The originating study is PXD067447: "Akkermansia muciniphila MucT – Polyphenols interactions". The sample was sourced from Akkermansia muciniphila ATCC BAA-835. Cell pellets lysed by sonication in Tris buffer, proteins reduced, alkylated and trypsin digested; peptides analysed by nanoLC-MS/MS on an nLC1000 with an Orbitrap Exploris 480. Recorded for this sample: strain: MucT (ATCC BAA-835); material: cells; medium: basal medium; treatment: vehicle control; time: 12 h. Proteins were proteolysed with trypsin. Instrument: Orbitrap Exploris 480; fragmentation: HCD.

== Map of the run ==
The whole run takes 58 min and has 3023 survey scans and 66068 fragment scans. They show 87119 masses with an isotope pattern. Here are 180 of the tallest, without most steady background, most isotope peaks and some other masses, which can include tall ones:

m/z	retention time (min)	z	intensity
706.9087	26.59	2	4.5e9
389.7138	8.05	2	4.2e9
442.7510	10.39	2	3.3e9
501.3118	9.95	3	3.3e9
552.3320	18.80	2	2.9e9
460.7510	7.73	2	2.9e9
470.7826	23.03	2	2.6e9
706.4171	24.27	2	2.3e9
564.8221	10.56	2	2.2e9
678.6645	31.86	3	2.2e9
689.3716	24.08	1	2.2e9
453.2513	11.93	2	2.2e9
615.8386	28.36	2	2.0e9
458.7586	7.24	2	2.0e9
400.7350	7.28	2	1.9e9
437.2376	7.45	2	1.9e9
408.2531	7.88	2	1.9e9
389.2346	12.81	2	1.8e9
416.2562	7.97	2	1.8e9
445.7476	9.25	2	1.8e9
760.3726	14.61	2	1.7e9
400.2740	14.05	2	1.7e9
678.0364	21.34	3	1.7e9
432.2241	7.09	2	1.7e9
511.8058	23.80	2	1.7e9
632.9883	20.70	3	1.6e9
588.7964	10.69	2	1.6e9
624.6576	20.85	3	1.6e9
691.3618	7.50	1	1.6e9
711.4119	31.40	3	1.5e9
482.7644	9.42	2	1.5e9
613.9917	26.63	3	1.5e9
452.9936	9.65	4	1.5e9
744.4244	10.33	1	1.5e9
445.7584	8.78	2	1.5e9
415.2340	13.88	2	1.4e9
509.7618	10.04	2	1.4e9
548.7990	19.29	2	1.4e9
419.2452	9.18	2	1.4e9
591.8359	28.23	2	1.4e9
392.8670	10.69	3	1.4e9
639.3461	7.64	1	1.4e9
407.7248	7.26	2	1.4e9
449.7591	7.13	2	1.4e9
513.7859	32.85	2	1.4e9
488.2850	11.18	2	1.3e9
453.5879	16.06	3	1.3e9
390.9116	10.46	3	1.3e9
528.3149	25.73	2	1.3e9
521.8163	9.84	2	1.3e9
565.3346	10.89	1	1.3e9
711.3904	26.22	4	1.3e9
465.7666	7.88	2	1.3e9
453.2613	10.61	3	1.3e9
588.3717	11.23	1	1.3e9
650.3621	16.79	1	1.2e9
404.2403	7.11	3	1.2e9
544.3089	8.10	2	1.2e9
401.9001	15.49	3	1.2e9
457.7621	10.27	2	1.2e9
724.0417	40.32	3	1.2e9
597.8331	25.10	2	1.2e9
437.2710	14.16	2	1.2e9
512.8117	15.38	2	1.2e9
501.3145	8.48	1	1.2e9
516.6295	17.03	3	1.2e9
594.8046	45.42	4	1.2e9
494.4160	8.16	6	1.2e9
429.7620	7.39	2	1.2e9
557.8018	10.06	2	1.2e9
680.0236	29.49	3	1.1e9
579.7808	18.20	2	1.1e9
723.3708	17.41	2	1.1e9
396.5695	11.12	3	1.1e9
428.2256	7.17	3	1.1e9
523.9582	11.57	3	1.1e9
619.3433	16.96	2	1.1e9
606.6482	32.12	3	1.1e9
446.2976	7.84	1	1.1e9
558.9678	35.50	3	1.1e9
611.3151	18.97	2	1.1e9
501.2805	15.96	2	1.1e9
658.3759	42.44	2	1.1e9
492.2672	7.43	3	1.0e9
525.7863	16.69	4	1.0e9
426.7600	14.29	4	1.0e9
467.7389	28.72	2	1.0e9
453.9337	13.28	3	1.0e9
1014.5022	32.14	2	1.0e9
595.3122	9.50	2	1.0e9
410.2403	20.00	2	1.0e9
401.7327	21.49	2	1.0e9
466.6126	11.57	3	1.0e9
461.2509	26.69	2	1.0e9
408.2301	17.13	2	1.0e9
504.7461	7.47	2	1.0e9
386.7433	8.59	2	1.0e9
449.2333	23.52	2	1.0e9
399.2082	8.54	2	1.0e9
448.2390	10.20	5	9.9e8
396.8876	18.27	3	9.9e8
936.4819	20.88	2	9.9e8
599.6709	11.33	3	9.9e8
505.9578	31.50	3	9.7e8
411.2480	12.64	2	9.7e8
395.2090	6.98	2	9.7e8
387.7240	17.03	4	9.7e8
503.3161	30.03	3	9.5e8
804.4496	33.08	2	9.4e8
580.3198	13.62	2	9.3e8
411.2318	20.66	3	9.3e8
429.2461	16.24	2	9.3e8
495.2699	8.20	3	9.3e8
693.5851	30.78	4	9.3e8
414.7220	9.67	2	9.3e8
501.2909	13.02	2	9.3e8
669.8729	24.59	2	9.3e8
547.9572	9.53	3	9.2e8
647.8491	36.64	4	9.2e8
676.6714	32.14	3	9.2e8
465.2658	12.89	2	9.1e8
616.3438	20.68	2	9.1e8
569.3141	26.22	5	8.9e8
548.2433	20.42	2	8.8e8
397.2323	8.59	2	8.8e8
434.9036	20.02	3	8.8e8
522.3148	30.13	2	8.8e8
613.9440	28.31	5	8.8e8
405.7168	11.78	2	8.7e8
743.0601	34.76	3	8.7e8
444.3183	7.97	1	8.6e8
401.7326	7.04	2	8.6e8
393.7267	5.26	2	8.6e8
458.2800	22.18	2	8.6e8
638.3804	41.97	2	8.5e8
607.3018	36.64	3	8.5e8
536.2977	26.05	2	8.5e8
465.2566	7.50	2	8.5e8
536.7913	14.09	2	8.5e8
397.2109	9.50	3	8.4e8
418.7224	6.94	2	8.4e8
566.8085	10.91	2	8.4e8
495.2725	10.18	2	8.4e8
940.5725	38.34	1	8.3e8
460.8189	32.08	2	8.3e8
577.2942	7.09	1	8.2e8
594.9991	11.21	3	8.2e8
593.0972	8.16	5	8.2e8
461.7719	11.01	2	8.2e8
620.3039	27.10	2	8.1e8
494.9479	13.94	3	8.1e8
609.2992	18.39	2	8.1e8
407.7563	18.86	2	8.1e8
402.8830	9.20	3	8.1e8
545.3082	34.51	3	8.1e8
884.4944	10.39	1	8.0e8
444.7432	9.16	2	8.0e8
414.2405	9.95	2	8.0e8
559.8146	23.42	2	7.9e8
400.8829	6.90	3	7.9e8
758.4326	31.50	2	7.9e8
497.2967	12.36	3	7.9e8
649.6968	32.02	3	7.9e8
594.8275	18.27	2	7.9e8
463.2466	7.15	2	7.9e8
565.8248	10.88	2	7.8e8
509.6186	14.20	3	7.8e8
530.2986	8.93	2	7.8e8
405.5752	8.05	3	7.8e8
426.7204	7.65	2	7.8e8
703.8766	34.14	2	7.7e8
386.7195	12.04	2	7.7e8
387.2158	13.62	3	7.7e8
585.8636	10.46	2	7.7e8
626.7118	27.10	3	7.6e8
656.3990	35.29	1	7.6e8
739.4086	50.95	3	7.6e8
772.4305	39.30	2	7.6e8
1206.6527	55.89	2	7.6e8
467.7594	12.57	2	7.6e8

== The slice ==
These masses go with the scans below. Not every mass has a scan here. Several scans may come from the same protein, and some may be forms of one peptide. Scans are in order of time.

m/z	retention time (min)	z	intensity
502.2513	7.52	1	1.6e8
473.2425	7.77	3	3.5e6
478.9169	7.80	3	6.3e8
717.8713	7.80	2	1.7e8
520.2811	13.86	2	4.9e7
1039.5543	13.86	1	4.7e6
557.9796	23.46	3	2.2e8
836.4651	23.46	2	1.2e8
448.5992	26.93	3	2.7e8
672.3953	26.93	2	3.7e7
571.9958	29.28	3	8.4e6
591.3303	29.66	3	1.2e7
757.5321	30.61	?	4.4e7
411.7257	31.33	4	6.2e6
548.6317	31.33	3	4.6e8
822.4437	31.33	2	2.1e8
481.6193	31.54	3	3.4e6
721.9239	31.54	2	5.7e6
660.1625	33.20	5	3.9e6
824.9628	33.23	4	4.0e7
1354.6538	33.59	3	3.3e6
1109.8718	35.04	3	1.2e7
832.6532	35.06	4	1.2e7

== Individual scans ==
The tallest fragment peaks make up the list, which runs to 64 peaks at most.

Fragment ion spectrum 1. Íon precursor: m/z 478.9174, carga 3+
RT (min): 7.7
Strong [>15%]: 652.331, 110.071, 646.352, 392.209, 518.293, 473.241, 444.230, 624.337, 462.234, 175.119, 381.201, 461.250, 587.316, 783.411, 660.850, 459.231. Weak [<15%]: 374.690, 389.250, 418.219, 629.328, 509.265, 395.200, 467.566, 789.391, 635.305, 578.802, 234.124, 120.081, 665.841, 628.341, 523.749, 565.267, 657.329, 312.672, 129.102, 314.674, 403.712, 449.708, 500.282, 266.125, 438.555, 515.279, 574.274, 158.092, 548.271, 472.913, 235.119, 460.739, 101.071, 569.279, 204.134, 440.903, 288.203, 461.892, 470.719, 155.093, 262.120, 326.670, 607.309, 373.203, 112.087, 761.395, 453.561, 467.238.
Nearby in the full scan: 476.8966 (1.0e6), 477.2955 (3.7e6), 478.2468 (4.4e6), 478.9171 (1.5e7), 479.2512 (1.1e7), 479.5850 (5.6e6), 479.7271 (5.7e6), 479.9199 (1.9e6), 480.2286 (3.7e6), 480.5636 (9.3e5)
What each peak is: 101.071: Q immonium, 110.071: H immonium, 112.087: R-17 immonium, 120.081: F immonium, 158.092: y(1)-17, 175.119: y(1), 234.124: a(2), 235.119: internal-PH, 262.120: b(2), 266.125: internal-HQ, 288.203: y(2), 314.674: y(5)-18^2, 326.670: b(5)^2, 389.250: y(3), 392.209: y(6)^2, 395.200: b(6)^2, 418.219: b(3), 440.903: y(10)^3, 459.231: b(7)^2, 460.739: y(7)^2, 472.913: precursor-18^3, 473.241: precursor-17^3, 500.282: y(4)-18, 509.265: y(8)^2, 518.293: y(4), 523.749: b(8)^2, 565.267: b(9)-18^2, 574.274: b(9)^2, 578.802: y(9)-17^2, 587.316: y(9)^2, 624.337: a(5), 628.341: y(5)-18, 629.328: y(5)-17, 635.305: b(5)-17, 646.352: y(5), 652.331: b(5), 660.850: y(10)^2, 761.395: a(6), 783.411: y(6), 789.391: b(6)
Candidate sequences:
- NFRPHHQETIR [0.99]
Protein: Ribosome hibernation promoting factor (Amuc_0999, B2UQU2)

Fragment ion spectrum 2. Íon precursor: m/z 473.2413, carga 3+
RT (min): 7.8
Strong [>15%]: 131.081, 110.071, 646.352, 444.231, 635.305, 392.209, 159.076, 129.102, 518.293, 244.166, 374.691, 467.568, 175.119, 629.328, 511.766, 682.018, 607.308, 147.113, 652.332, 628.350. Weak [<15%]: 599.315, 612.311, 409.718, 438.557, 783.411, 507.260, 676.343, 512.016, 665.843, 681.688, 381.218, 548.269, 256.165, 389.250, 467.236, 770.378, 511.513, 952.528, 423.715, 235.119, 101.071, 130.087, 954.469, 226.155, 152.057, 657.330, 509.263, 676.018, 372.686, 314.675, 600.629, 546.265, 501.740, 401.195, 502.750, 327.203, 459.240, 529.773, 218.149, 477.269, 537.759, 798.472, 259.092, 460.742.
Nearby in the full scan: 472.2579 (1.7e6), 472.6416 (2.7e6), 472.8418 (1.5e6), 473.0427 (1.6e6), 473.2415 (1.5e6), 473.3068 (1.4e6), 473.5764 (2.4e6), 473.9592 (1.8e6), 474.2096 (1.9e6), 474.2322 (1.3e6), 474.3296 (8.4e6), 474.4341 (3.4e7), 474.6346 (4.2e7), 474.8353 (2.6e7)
Against scan 1, this peptide measures about 17.03 Da lighter. Shared peaks include scan 1's y(1), y(3), y(4), y(5), y(6), y(6)^2, y(7)^2 and y(8)^2. Moved by the same mass: that scan's b(3) to 401.195, b(5) to 635.305.
What each peak is: 101.071: Q immonium, 110.071: H immonium, 175.119: y(1), 314.675: y(5)-18^2, 389.250: y(3), 392.209: y(6)^2, 401.195: b(3), 460.742: y(7)^2, 467.236: precursor-18^3, 467.568: precursor-17^3, 509.263: y(8)^2, 518.293: y(4), 607.308: a(5), 629.328: y(5)-17, 635.305: b(5), 646.352: y(5), 652.332: y(10)-17^2, 783.411: y(6)
Candidate sequences:
- N[Ammonia-loss]FRPHHQETIR [0.65]
- something else [0.35]
Protein: Ribosome hibernation promoting factor (Amuc_0999, B2UQU2), if the peptide is right

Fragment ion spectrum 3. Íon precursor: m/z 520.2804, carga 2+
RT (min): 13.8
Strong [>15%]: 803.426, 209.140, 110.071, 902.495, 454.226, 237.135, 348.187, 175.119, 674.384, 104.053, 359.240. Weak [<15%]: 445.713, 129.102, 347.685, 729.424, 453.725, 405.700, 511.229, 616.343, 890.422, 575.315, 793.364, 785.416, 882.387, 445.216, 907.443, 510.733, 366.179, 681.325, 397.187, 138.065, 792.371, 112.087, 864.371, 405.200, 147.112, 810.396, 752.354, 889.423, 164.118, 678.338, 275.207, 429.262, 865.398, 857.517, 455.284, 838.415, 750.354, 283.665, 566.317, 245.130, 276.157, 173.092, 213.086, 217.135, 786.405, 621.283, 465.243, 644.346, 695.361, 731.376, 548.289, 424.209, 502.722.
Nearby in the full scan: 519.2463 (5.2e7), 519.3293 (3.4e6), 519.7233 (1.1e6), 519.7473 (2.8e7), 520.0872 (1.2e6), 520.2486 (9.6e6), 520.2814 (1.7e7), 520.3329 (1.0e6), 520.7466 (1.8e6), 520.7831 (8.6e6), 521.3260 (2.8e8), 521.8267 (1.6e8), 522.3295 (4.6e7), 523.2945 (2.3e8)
What each peak is: 110.071: H immonium, 112.087: R-17 immonium, 175.119: y(1), 209.140: a(2), 237.135: b(2), 359.240: y(3), 366.179: b(3), 465.243: b(4), 575.315: y(5), 674.384: y(6), 681.325: b(6), 752.354: b(7), 785.416: y(7)-18, 786.405: y(7)-17, 803.426: y(7), 902.495: y(8)
Candidate sequences:
- HVEVTDAIR [0.99]
Protein: Ribosome hibernation promoting factor (Amuc_0999, B2UQU2)

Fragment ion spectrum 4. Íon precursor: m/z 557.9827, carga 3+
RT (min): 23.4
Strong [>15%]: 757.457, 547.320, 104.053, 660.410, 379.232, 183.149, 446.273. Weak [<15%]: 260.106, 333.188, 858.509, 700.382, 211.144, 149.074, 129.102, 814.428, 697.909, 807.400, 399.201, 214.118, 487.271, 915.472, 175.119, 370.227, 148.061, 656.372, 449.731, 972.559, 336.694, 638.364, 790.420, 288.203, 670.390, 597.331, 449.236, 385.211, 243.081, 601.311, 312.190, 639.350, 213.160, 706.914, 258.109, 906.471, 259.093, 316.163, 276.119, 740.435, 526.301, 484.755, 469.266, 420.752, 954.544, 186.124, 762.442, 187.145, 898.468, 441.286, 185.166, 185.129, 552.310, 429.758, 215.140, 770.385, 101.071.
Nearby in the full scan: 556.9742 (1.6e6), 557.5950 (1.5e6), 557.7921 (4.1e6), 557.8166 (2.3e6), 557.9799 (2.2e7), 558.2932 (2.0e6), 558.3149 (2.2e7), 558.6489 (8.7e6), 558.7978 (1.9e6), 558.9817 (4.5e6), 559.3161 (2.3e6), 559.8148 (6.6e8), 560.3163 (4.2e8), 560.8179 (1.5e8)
What each peak is: 101.071: Q immonium, 104.053: M immonium, 175.119: y(1), 183.149: internal-PI-28, 186.124: internal-VN-28, 187.145: internal-IT-28, 211.144: internal-PI, 214.118: internal-VN, 215.140: internal-IT, 243.081: b(2)-17, 260.106: b(2), 312.190: internal-TPI, 316.163: y(3)-17, 333.188: y(3), 370.227: y(7)-18^2, 379.232: y(7)^2, 399.201: b(7)-17^2, 420.752: y(8)-18^2, 429.758: y(8)^2, 441.286: internal-KVNV, 446.273: y(4), 449.236: b(8)-18^2, 449.731: b(8)-17^2, 469.266: b(4)-18, 487.271: b(4), 547.320: y(5), 552.310: precursor-17^3, 601.311: b(5), 660.410: y(6), 697.909: y(13)-18^2, 700.382: b(6), 706.914: y(13)^2, 740.435: y(7)-17, 757.457: y(7), 814.428: b(7), 858.509: y(8), 915.472: b(8), 954.544: y(9)-18, 972.559: y(9)
Candidate sequences:
- MQKVNVNTPITITGR [0.99]
Protein: Ribosome hibernation promoting factor (Amuc_0999, B2UQU2)

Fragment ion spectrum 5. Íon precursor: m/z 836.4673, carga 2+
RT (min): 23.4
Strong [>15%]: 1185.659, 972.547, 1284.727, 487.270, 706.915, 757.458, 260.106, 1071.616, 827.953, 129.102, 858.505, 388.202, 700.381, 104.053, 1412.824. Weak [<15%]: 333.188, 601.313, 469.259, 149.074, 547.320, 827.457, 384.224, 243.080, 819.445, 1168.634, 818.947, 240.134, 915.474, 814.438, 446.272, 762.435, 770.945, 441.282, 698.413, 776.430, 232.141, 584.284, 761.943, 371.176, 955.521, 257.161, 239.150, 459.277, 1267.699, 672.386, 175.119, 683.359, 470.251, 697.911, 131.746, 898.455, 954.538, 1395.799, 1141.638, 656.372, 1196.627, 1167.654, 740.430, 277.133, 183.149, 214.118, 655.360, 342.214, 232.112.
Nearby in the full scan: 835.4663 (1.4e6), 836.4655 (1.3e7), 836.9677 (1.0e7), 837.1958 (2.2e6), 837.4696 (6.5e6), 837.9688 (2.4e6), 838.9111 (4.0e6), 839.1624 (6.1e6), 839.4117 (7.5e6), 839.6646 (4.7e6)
Same neutral mass as scan 4, in a different charge state and at about the same time. Shared peaks include scan 4's y(1), y(3), y(4), y(5), y(7), y(8), y(9) and y(13)^2.
What each peak is: 104.053: M immonium, 175.119: y(1), 214.118: internal-VN, 232.112: a(2), 232.141: y(2), 243.080: b(2)-17, 257.161: internal-QK, 260.106: b(2), 333.188: y(3), 342.214: internal-KVN, 371.176: b(3)-17, 388.202: b(3), 441.282: internal-KVNV, 446.272: y(4), 459.277: a(4), 469.259: b(4)-18, 487.270: b(4), 547.320: y(5), 584.284: b(5)-17, 601.313: b(5), 672.386: a(6), 683.359: b(6)-17, 697.911: y(13)-18^2, 698.413: y(13)-18^2 isotope, 700.381: b(6), 706.915: y(13)^2, 740.430: y(7)-17, 757.458: y(7), 761.943: y(14)-18^2, 762.435: y(14)-17^2, 770.945: y(14)^2, 827.457: precursor-18^2, 827.953: precursor-17^2, 858.505: y(8), 915.474: b(8), 954.538: y(9)-18, 955.521: y(9)-17, 972.547: y(9), 1071.616: y(10), 1167.654: y(11)-18, 1168.634: y(11)-17, 1185.659: y(11), 1267.699: y(12)-17, 1284.727: y(12), 1395.799: y(13)-17, 1412.824: y(13)
Candidate sequences:
- MQKVNVNTPITITGR [0.99]
Protein: Ribosome hibernation promoting factor (Amuc_0999, B2UQU2)

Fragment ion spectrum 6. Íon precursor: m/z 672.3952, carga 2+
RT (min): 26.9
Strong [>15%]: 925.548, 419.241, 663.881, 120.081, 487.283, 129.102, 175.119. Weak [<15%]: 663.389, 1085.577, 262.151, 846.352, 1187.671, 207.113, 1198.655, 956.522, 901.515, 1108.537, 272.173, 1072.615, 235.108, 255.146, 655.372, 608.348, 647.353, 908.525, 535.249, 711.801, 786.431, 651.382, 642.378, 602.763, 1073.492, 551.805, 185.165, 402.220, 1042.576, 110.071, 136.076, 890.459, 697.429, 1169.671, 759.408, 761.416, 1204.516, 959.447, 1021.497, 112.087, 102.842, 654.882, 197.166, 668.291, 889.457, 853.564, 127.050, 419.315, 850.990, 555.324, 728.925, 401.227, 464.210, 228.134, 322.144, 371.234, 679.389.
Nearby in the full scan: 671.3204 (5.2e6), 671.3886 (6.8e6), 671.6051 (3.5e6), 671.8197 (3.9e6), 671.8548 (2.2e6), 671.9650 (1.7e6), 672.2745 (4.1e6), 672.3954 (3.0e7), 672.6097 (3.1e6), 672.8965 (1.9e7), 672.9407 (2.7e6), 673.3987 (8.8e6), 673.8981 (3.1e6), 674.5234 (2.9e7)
What each peak is: 112.087: R-17 immonium, 120.081: F immonium, 175.119: y(1), 255.146: y(2)-17, 272.173: y(2), 371.234: b(3), 419.241: y(3), 487.283: y(8)^2, 551.805: y(9)^2, 608.348: y(10)^2, 647.353: y(5), 663.389: precursor-18^2, 663.881: precursor-17^2, 786.431: y(6)-17, 908.525: b(8)-17, 925.548: b(8), 1072.615: b(9), 1085.577: y(9)-17, 1169.671: b(10), 1198.655: y(10)-17
Candidate sequences:
- KIEGIRLDFPR [0.99]
Protein: Ribosome hibernation promoting factor (Amuc_0999, B2UQU2)

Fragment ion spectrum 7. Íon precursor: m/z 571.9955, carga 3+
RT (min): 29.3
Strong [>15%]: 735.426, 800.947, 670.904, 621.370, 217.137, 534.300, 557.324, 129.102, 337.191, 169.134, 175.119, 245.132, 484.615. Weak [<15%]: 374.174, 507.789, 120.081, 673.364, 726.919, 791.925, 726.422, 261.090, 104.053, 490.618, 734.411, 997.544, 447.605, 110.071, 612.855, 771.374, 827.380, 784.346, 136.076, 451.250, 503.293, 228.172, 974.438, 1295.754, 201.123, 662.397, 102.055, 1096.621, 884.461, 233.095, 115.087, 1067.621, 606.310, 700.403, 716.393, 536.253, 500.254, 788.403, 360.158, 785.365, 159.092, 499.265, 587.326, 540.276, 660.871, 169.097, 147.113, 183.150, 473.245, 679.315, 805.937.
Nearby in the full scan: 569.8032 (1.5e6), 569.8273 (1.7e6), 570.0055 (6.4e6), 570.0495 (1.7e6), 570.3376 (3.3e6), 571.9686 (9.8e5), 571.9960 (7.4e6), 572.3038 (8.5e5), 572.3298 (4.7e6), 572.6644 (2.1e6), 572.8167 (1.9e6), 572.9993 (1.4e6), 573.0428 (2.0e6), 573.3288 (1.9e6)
What each peak is: 102.055: E immonium, 104.053: M immonium, 175.119: y(1), 217.137: a(2), 228.172: internal-VK, 233.095: internal-ME-28, 245.132: b(2), 261.090: internal-ME, 337.191: y(5)^2, 360.158: internal-MEV, 374.174: b(3), 447.605: y(11)^3, 451.250: y(7)^2, 473.245: b(4), 490.618: y(12)^3, 499.265: internal-DVQR, 507.789: y(8)^2, 534.300: y(13)^3, 557.324: y(9)^2, 612.855: y(10)-17^2, 621.370: y(10)^2, 662.397: y(11)-17^2, 670.904: y(11)^2, 700.403: b(6), 726.422: y(12)-18^2, 726.919: y(12)-17^2, 735.426: y(12)^2, 771.374: y(6)-17, 788.403: y(6), 800.947: y(13)^2, 884.461: y(7)-17, 997.544: y(8)-17, 1096.621: y(9)-17
Candidate sequences:
- IMEVKVLLDVQRDR [0.99]
Protein: Ribosome hibernation promoting factor (Amuc_0999, B2UQU2)

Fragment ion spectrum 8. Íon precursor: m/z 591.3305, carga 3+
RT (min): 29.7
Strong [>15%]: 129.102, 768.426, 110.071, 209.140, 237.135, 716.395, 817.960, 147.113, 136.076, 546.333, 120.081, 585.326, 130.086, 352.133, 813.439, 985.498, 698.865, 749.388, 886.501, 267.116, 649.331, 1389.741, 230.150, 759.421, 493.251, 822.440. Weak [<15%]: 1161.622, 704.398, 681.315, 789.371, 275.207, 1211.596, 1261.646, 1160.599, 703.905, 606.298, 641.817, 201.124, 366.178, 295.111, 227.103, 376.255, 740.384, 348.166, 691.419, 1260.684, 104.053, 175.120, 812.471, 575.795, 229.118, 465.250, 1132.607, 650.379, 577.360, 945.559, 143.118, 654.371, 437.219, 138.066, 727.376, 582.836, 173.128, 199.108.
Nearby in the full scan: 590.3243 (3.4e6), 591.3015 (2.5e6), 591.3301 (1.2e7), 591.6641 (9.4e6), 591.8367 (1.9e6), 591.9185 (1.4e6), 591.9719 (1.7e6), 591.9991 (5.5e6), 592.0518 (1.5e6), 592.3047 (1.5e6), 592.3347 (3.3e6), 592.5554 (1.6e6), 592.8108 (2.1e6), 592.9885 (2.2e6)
Compared with scan 3, the neutral mass is about 732.42 Da heavier. The peaks in common include that scan's b(2), b(3), b(4) and b(6).
What each peak is: 110.071: H immonium, 120.081: F immonium, 129.102: y(1)-18, 130.086: y(1)-17, 147.113: y(1), 173.128: internal-VT-28, 201.124: internal-VT, 209.140: a(2), 229.118: internal-VE, 230.150: internal-TK, 237.135: b(2), 275.207: y(2), 348.166: b(3)-18, 366.178: b(3), 376.255: y(3), 465.250: b(4), 546.333: y(9)^2, 575.795: b(10)^2, 585.326: precursor-18^3, 649.331: b(11)^2, 654.371: y(11)^2, 681.315: b(6), 698.865: b(12)^2, 703.905: y(12)^2, 740.384: b(13)-18^2, 749.388: b(13)^2, 759.421: y(13)-18^2, 768.426: y(13)^2, 813.439: b(14)^2, 817.960: y(14)^2
Candidate sequences:
- HVEVTDAIREFVTKK [0.99]
Protein: Ribosome hibernation promoting factor (Amuc_0999, B2UQU2)

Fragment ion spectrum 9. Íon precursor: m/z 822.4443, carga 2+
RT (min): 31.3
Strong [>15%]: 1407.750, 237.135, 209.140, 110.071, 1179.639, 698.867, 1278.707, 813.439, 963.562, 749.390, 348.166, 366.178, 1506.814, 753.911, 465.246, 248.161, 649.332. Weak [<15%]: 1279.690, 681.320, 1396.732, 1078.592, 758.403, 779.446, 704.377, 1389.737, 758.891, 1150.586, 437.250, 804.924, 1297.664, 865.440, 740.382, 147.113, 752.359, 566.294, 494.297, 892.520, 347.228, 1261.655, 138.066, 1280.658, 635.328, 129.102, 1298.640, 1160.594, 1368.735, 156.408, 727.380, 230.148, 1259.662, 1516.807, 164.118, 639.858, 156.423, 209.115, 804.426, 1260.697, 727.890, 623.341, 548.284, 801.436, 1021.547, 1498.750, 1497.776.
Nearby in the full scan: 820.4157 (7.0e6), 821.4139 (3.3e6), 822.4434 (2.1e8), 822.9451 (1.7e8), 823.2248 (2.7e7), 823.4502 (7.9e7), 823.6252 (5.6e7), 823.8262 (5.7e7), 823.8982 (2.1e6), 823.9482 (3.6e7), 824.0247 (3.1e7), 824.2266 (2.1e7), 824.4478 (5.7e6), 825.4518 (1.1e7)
Relative to scan 8, this peptide measures about 128.10 Da lighter. Recurring here: scan 8's b(2), b(3), b(4), b(6), b(11)^2, b(12)^2, b(13)^2 and y(1). Moved by the same mass, divided by the ion's charge: scan 8's y(3) to 248.161 (y(2) here), y(12)^2 to 639.858 (y(11)^2 here), y(13)^2 to 704.377 (y(12)^2 here), y(14)^2 to 753.911 (y(13)^2 here).
What each peak is: 110.071: H immonium, 129.102: y(1)-18, 147.113: y(1), 209.140: a(2), 230.148: y(2)-18, 237.135: b(2), 248.161: y(2), 347.228: y(3), 348.166: b(3)-18, 366.178: b(3), 437.250: a(4), 465.246: b(4), 494.297: y(4), 548.284: b(5)-18, 566.294: b(5), 623.341: y(5), 639.858: y(11)^2, 649.332: b(11)^2, 681.320: b(6), 698.867: b(12)^2, 704.377: y(12)^2, 740.382: b(13)-18^2, 749.390: b(13)^2, 752.359: b(7), 753.911: y(13)^2, 779.446: y(6), 813.439: precursor-18^2, 865.440: b(8), 892.520: y(7), 963.562: y(8), 1021.547: b(9), 1078.592: y(9), 1150.586: b(10), 1179.639: y(10), 1260.697: y(11)-18, 1278.707: y(11), 1297.664: b(11), 1368.735: a(12), 1389.737: y(12)-18, 1396.732: b(12), 1407.750: y(12), 1497.776: b(13), 1506.814: y(13)
Candidate sequences:
- HVEVTDAIREFVTK [0.99]
Protein: Ribosome hibernation promoting factor (Amuc_0999, B2UQU2)

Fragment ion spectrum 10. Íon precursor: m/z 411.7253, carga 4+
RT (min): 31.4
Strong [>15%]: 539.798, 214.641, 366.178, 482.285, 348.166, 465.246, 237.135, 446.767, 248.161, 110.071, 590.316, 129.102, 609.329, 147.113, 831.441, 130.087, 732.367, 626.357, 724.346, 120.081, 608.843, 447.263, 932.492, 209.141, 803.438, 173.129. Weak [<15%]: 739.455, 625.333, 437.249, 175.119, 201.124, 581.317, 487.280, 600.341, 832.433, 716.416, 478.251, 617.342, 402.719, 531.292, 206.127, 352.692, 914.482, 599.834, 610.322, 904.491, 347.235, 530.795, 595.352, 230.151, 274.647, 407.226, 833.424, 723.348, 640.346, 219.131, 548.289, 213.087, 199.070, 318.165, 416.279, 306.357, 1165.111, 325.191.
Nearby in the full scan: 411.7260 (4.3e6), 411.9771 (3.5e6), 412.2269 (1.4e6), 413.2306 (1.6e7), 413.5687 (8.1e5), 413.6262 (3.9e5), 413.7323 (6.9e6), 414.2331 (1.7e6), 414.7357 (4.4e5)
Same neutral mass as scan 9, in a different charge state and at about the same time. Recurring here: that scan's b(2), b(3), b(4), y(1) and y(2).
What each peak is: 110.071: H immonium, 120.081: F immonium, 129.102: y(1)-18, 130.087: y(1)-17, 147.113: y(1), 173.129: internal-VT-28, 201.124: internal-VT, 209.141: a(2), 230.151: y(2)-18, 237.135: b(2), 248.161: y(2), 274.647: b(5)-18^2, 348.166: b(3)-18, 352.692: y(12)^4, 366.178: b(3), 407.226: precursor-18^4, 437.249: a(4), 446.767: y(7)^2, 465.246: b(4), 482.285: y(8)^2, 530.795: y(9)-18^2, 531.292: y(9)-18^2 isotope, 539.798: y(9)^2, 548.289: b(5)-18, 581.317: y(10)-18^2
Candidate sequences:
- HVEVTDAIREFVTK [0.99]
Protein: Ribosome hibernation promoting factor (Amuc_0999, B2UQU2)

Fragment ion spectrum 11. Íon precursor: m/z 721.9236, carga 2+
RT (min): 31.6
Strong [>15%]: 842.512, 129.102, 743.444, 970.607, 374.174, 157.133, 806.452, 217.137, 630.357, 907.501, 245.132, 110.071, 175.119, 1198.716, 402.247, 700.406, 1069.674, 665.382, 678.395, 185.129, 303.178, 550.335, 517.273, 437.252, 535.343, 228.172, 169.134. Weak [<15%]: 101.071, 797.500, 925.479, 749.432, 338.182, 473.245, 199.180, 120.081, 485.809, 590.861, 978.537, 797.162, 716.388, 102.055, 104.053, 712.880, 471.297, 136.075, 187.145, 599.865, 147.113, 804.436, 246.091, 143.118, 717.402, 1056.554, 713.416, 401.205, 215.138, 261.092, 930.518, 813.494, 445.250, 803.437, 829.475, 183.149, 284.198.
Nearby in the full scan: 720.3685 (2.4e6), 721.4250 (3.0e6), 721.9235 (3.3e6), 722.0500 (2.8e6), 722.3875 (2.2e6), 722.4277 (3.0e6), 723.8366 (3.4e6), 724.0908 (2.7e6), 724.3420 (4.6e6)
Relative to scan 7, the neutral mass is about 271.13 Da lighter. The peaks in common include that scan's b(2), b(3), b(4), b(6) and y(1). Moved by the same mass, divided by the ion's charge: that scan's y(6) to 517.273 (y(4) here), y(10)^2 to 485.809 (y(8)^2 here), y(11)^2 to 535.343 (y(9)^2 here), y(12)^2 to 599.865 (y(10)^2 here), y(13)^2 to 665.382 (y(11)^2 here).
What each peak is: 101.071: Q immonium, 102.055: E immonium, 104.053: M immonium, 175.119: y(1), 217.137: a(2), 228.172: internal-VK, 245.132: b(2), 261.092: internal-ME, 303.178: y(2), 374.174: b(3), 402.247: y(3), 445.250: a(4), 473.245: b(4), 485.809: y(8)^2, 517.273: y(4), 535.343: y(9)^2, 590.861: y(10)-18^2, 599.865: y(10)^2, 630.357: y(5), 665.382: y(11)^2, 700.406: b(6), 713.416: precursor-17^2, 743.444: y(6), 813.494: b(7), 842.512: y(7), 970.607: y(8), 1069.674: y(9), 1198.716: y(10)
Candidate sequences:
- IMEVKVLLDVQR [0.99]
Protein: Ribosome hibernation promoting factor (Amuc_0999, B2UQU2)
Probably co-isolated: AIDTLKLEGDEATGAQIVYR, 3+, precursor 721.72. Ions: 185.129: b(2), 338.182: y(2), 401.205: b(4), 437.252: y(3), 550.335: y(4), 678.395: y(5), 749.432: y(6), 806.452: y(7), 907.501: y(8), 978.537: y(9), 1056.554: b(10)

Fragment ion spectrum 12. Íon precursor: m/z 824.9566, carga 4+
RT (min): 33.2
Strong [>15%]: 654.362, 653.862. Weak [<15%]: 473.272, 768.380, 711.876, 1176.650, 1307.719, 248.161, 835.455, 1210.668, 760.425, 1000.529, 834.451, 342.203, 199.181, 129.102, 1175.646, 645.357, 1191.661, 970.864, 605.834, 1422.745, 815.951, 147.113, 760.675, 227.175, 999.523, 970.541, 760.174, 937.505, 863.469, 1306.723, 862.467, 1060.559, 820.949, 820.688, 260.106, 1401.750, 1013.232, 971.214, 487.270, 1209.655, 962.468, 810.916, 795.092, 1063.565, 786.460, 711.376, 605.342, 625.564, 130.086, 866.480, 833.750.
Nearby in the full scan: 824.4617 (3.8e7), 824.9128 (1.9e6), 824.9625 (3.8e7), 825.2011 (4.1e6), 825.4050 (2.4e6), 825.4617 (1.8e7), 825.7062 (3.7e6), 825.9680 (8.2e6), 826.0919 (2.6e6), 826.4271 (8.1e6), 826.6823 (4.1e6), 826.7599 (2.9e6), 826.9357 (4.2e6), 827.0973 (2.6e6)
Relative to scan 4, this peptide measures about 1624.87 Da heavier. The peaks in common include scan 4's b(2) and b(4). Moved by the same mass, divided by the ion's charge: scan 4's y(7)^2 to 1191.661 (y(21)^2 here).
What each peak is: 129.102: y(1)-18, 130.086: y(1)-17, 147.113: y(1), 248.161: y(2), 260.106: b(2), 487.270: b(4), 760.174: y(27)^4, 760.425: y(27)^4 isotope, 760.675: y(27)^4 2nd isotope, 820.688: precursor-17^4, 866.480: y(23)^3, 937.505: y(25)^3, 970.541: y(26)^3, 1013.232: y(27)^3, 1191.661: y(21)^2
Candidate sequences:
- MQKVNVNTPITITGRHVEVTDAIREFVTK [0.90]
Protein: Ribosome hibernation promoting factor (Amuc_0999, B2UQU2)
Probably co-isolated: LLDPPLHEFLPQTK, 2+, precursor 824.46. Ions: 227.175: b(2), 342.203: b(3), 473.272: y(4), 862.467: y(7), 999.523: y(8), 1175.646: b(10), 1209.655: y(10), 1306.723: y(11)

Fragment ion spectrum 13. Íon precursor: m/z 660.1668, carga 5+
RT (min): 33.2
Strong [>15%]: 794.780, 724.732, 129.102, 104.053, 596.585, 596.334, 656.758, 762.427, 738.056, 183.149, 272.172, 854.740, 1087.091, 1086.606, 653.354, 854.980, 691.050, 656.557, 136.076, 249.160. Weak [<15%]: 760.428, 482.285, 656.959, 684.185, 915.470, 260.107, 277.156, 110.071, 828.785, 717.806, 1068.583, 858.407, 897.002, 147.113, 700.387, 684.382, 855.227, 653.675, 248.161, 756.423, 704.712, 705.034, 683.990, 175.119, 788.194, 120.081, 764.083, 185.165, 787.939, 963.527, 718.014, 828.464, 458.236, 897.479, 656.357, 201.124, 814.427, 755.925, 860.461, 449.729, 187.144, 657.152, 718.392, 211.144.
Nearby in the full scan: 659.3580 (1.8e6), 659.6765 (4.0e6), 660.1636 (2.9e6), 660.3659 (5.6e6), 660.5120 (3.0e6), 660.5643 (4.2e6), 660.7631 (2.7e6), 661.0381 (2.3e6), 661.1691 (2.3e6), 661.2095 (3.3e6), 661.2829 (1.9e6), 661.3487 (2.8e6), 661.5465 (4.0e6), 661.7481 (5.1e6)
Same neutral mass as scan 12, in a different charge state and at about the same time. Shared peaks include that scan's b(2), y(1) and y(2).
What each peak is: 104.053: M immonium, 110.071: H immonium, 120.081: F immonium, 129.102: y(1)-18, 147.113: y(1), 183.149: internal-PI-28, 201.124: internal-VT, 211.144: internal-PI, 248.161: y(2), 260.107: b(2), 449.729: b(8)-17^2, 458.236: b(8)^2, 482.285: y(8)^2, 653.354: y(17)^3, 656.557: precursor-18^5, 656.758: precursor-17^5, 656.959: precursor-17^5 isotope, 691.050: y(18)^3, 700.387: b(6), 724.732: y(19)^3, 762.427: y(20)^3, 794.780: y(21)^3, 814.427: b(7), 828.464: y(22)^3, 915.470: b(8)
Candidate sequences:
- MQKVNVNTPITITGRHVEVTDAIREFVTK [0.90]
Protein: Ribosome hibernation promoting factor (Amuc_0999, B2UQU2)

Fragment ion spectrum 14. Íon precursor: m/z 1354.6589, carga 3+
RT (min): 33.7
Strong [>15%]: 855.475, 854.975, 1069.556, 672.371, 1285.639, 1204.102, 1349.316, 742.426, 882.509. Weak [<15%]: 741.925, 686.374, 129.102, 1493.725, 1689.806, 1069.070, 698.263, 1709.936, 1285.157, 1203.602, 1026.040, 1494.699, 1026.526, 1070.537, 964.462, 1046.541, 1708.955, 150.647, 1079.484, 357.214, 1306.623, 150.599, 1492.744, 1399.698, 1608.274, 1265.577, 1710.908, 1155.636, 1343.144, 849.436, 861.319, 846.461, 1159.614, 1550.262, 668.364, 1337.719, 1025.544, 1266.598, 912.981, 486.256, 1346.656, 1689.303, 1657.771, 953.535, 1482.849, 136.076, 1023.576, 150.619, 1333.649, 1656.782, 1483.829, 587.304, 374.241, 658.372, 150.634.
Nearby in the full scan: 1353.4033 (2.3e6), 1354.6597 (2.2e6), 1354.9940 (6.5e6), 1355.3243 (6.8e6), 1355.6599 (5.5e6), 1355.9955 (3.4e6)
What each peak is: 129.102: y(1)-18, 136.076: Y immonium, 357.214: b(3), 374.241: y(3), 486.256: b(4), 587.304: b(5), 668.364: b(6)-18, 686.374: b(6), 741.925: y(12)^2, 742.426: y(12)^2 isotope, 846.461: y(14)-17^2, 849.436: b(7), 854.975: y(14)^2, 855.475: y(14)^2 isotope, 964.462: b(8), 1025.544: y(17)^2, 1026.040: y(17)^2 isotope, 1046.541: y(8), 1069.070: y(18)^2, 1079.484: b(9), 1159.614: y(9), 1203.602: y(21)^2, 1204.102: y(21)^2 isotope, 1265.577: b(11), 1285.157: y(22)^2, 1333.649: y(23)-18^2, 1482.849: y(12), 1493.725: b(13), 1656.782: b(14), 1708.955: y(14)
Candidate sequences:
- KLDETVYDDSVLDYPGDSPEDPEPLLIHRESYNLK [0.99]
Protein: Ribosome hibernation promoting factor (Amuc_0999, B2UQU2)

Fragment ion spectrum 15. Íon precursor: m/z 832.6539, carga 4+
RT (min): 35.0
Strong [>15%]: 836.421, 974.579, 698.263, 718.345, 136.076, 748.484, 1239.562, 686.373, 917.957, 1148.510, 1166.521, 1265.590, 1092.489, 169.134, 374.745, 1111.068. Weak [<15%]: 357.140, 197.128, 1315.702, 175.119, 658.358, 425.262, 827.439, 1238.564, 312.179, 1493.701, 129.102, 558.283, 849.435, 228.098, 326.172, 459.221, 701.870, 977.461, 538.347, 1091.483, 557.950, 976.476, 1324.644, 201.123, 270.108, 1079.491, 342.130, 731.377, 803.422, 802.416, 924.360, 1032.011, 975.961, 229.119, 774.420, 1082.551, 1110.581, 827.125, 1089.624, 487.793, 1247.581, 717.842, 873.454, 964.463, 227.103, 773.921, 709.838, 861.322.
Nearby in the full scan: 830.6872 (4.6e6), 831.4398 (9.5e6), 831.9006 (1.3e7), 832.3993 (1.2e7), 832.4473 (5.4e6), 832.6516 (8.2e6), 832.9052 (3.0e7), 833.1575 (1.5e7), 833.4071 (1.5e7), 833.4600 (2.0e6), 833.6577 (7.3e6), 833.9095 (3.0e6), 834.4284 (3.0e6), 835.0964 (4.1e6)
Against scan 14, this peptide measures about 734.37 Da lighter. Shared peaks include scan 14's b(6), b(7), b(8), b(9), b(11) and b(13). Moved by the same mass, divided by the ion's charge: that scan's y(8) to 312.179 (y(2) here), y(12) to 748.484 (y(6) here), y(12)^2 to 374.745 (y(6)^2 here), y(14) to 974.579 (y(8) here), y(14)^2 to 487.793 (y(8)^2 here).
What each peak is: 136.076: Y immonium, 175.119: y(1), 201.123: internal-TV, 227.103: internal-PE, 270.108: internal-PGD, 312.179: y(2), 342.130: internal-PED, 357.140: internal-PGDS, 374.745: y(6)^2, 425.262: y(3), 487.793: y(8)^2, 538.347: y(4), 557.950: y(15)^3, 558.283: y(15)^3 isotope, 658.358: y(11)^2, 686.373: b(6), 701.870: y(12)^2, 748.484: y(6), 836.421: y(15)^2, 849.435: b(7), 917.957: y(16)^2, 964.463: b(8), 974.579: y(8), 1032.011: y(18)^2, 1079.491: b(9), 1148.510: b(10)-18, 1166.521: b(10), 1247.581: b(11)-18, 1265.590: b(11), 1315.702: y(11), 1493.701: b(13)
Candidate sequences:
- KLDETVYDDSVLDYPGDSPEDPEPLLIHR [0.99]
Protein: Ribosome hibernation promoting factor (Amuc_0999, B2UQU2)
Probably co-isolated: DLPVFDCAATNGNGIR, 2+, precursor 831.90. Ions: 229.119: b(2), 326.172: b(3), 731.377: y(7), 802.416: y(8), 873.454: y(9), 1238.564: y(12)

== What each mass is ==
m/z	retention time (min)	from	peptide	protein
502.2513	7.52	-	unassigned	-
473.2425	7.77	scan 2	N[Ammonia-loss]FRPHHQETIR (uncertain)	Ribosome hibernation promoting factor (B2UQU2), if the peptide is right
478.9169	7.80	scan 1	NFRPHHQETIR	Ribosome hibernation promoting factor (B2UQU2)
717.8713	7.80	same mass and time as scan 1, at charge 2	NFRPHHQETIR	Ribosome hibernation promoting factor (B2UQU2)
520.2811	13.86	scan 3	HVEVTDAIR	Ribosome hibernation promoting factor (B2UQU2)
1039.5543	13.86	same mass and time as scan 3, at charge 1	HVEVTDAIR	Ribosome hibernation promoting factor (B2UQU2)
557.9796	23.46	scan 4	MQKVNVNTPITITGR	Ribosome hibernation promoting factor (B2UQU2)
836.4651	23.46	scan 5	MQKVNVNTPITITGR	Ribosome hibernation promoting factor (B2UQU2)
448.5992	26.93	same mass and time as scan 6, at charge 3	KIEGIRLDFPR	Ribosome hibernation promoting factor (B2UQU2)
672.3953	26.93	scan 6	KIEGIRLDFPR	Ribosome hibernation promoting factor (B2UQU2)
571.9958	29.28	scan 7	IMEVKVLLDVQRDR	Ribosome hibernation promoting factor (B2UQU2)
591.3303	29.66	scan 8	HVEVTDAIREFVTKK	Ribosome hibernation promoting factor (B2UQU2)
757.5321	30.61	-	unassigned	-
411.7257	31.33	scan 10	HVEVTDAIREFVTK	Ribosome hibernation promoting factor (B2UQU2)
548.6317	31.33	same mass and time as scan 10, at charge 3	HVEVTDAIREFVTK	Ribosome hibernation promoting factor (B2UQU2)
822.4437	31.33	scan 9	HVEVTDAIREFVTK	Ribosome hibernation promoting factor (B2UQU2)
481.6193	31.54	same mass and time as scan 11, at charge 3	IMEVKVLLDVQR	Ribosome hibernation promoting factor (B2UQU2)
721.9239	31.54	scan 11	IMEVKVLLDVQR	Ribosome hibernation promoting factor (B2UQU2)
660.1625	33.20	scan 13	MQKVNVNTPITITGRHVEVTDAIREFVTK	Ribosome hibernation promoting factor (B2UQU2)
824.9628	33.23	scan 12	MQKVNVNTPITITGRHVEVTDAIREFVTK	Ribosome hibernation promoting factor (B2UQU2)
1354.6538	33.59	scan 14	KLDETVYDDSVLDYPGDSPEDPEPLLIHRESYNLK	Ribosome hibernation promoting factor (B2UQU2)
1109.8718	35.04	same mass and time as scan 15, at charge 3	KLDETVYDDSVLDYPGDSPEDPEPLLIHR	Ribosome hibernation promoting factor (B2UQU2)
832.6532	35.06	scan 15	KLDETVYDDSVLDYPGDSPEDPEPLLIHR	Ribosome hibernation promoting factor (B2UQU2)

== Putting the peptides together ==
- Scans 1, 3, 4, 5, 6, 7, 8, 9, 10, 11, 12, 13, 14 and 15: 11 peptides of Ribosome hibernation promoting factor (Amuc_0999, B2UQU2). These scans cover residues 1-54 and 103-148 of its 197 residues. Scan 2 may belong here too.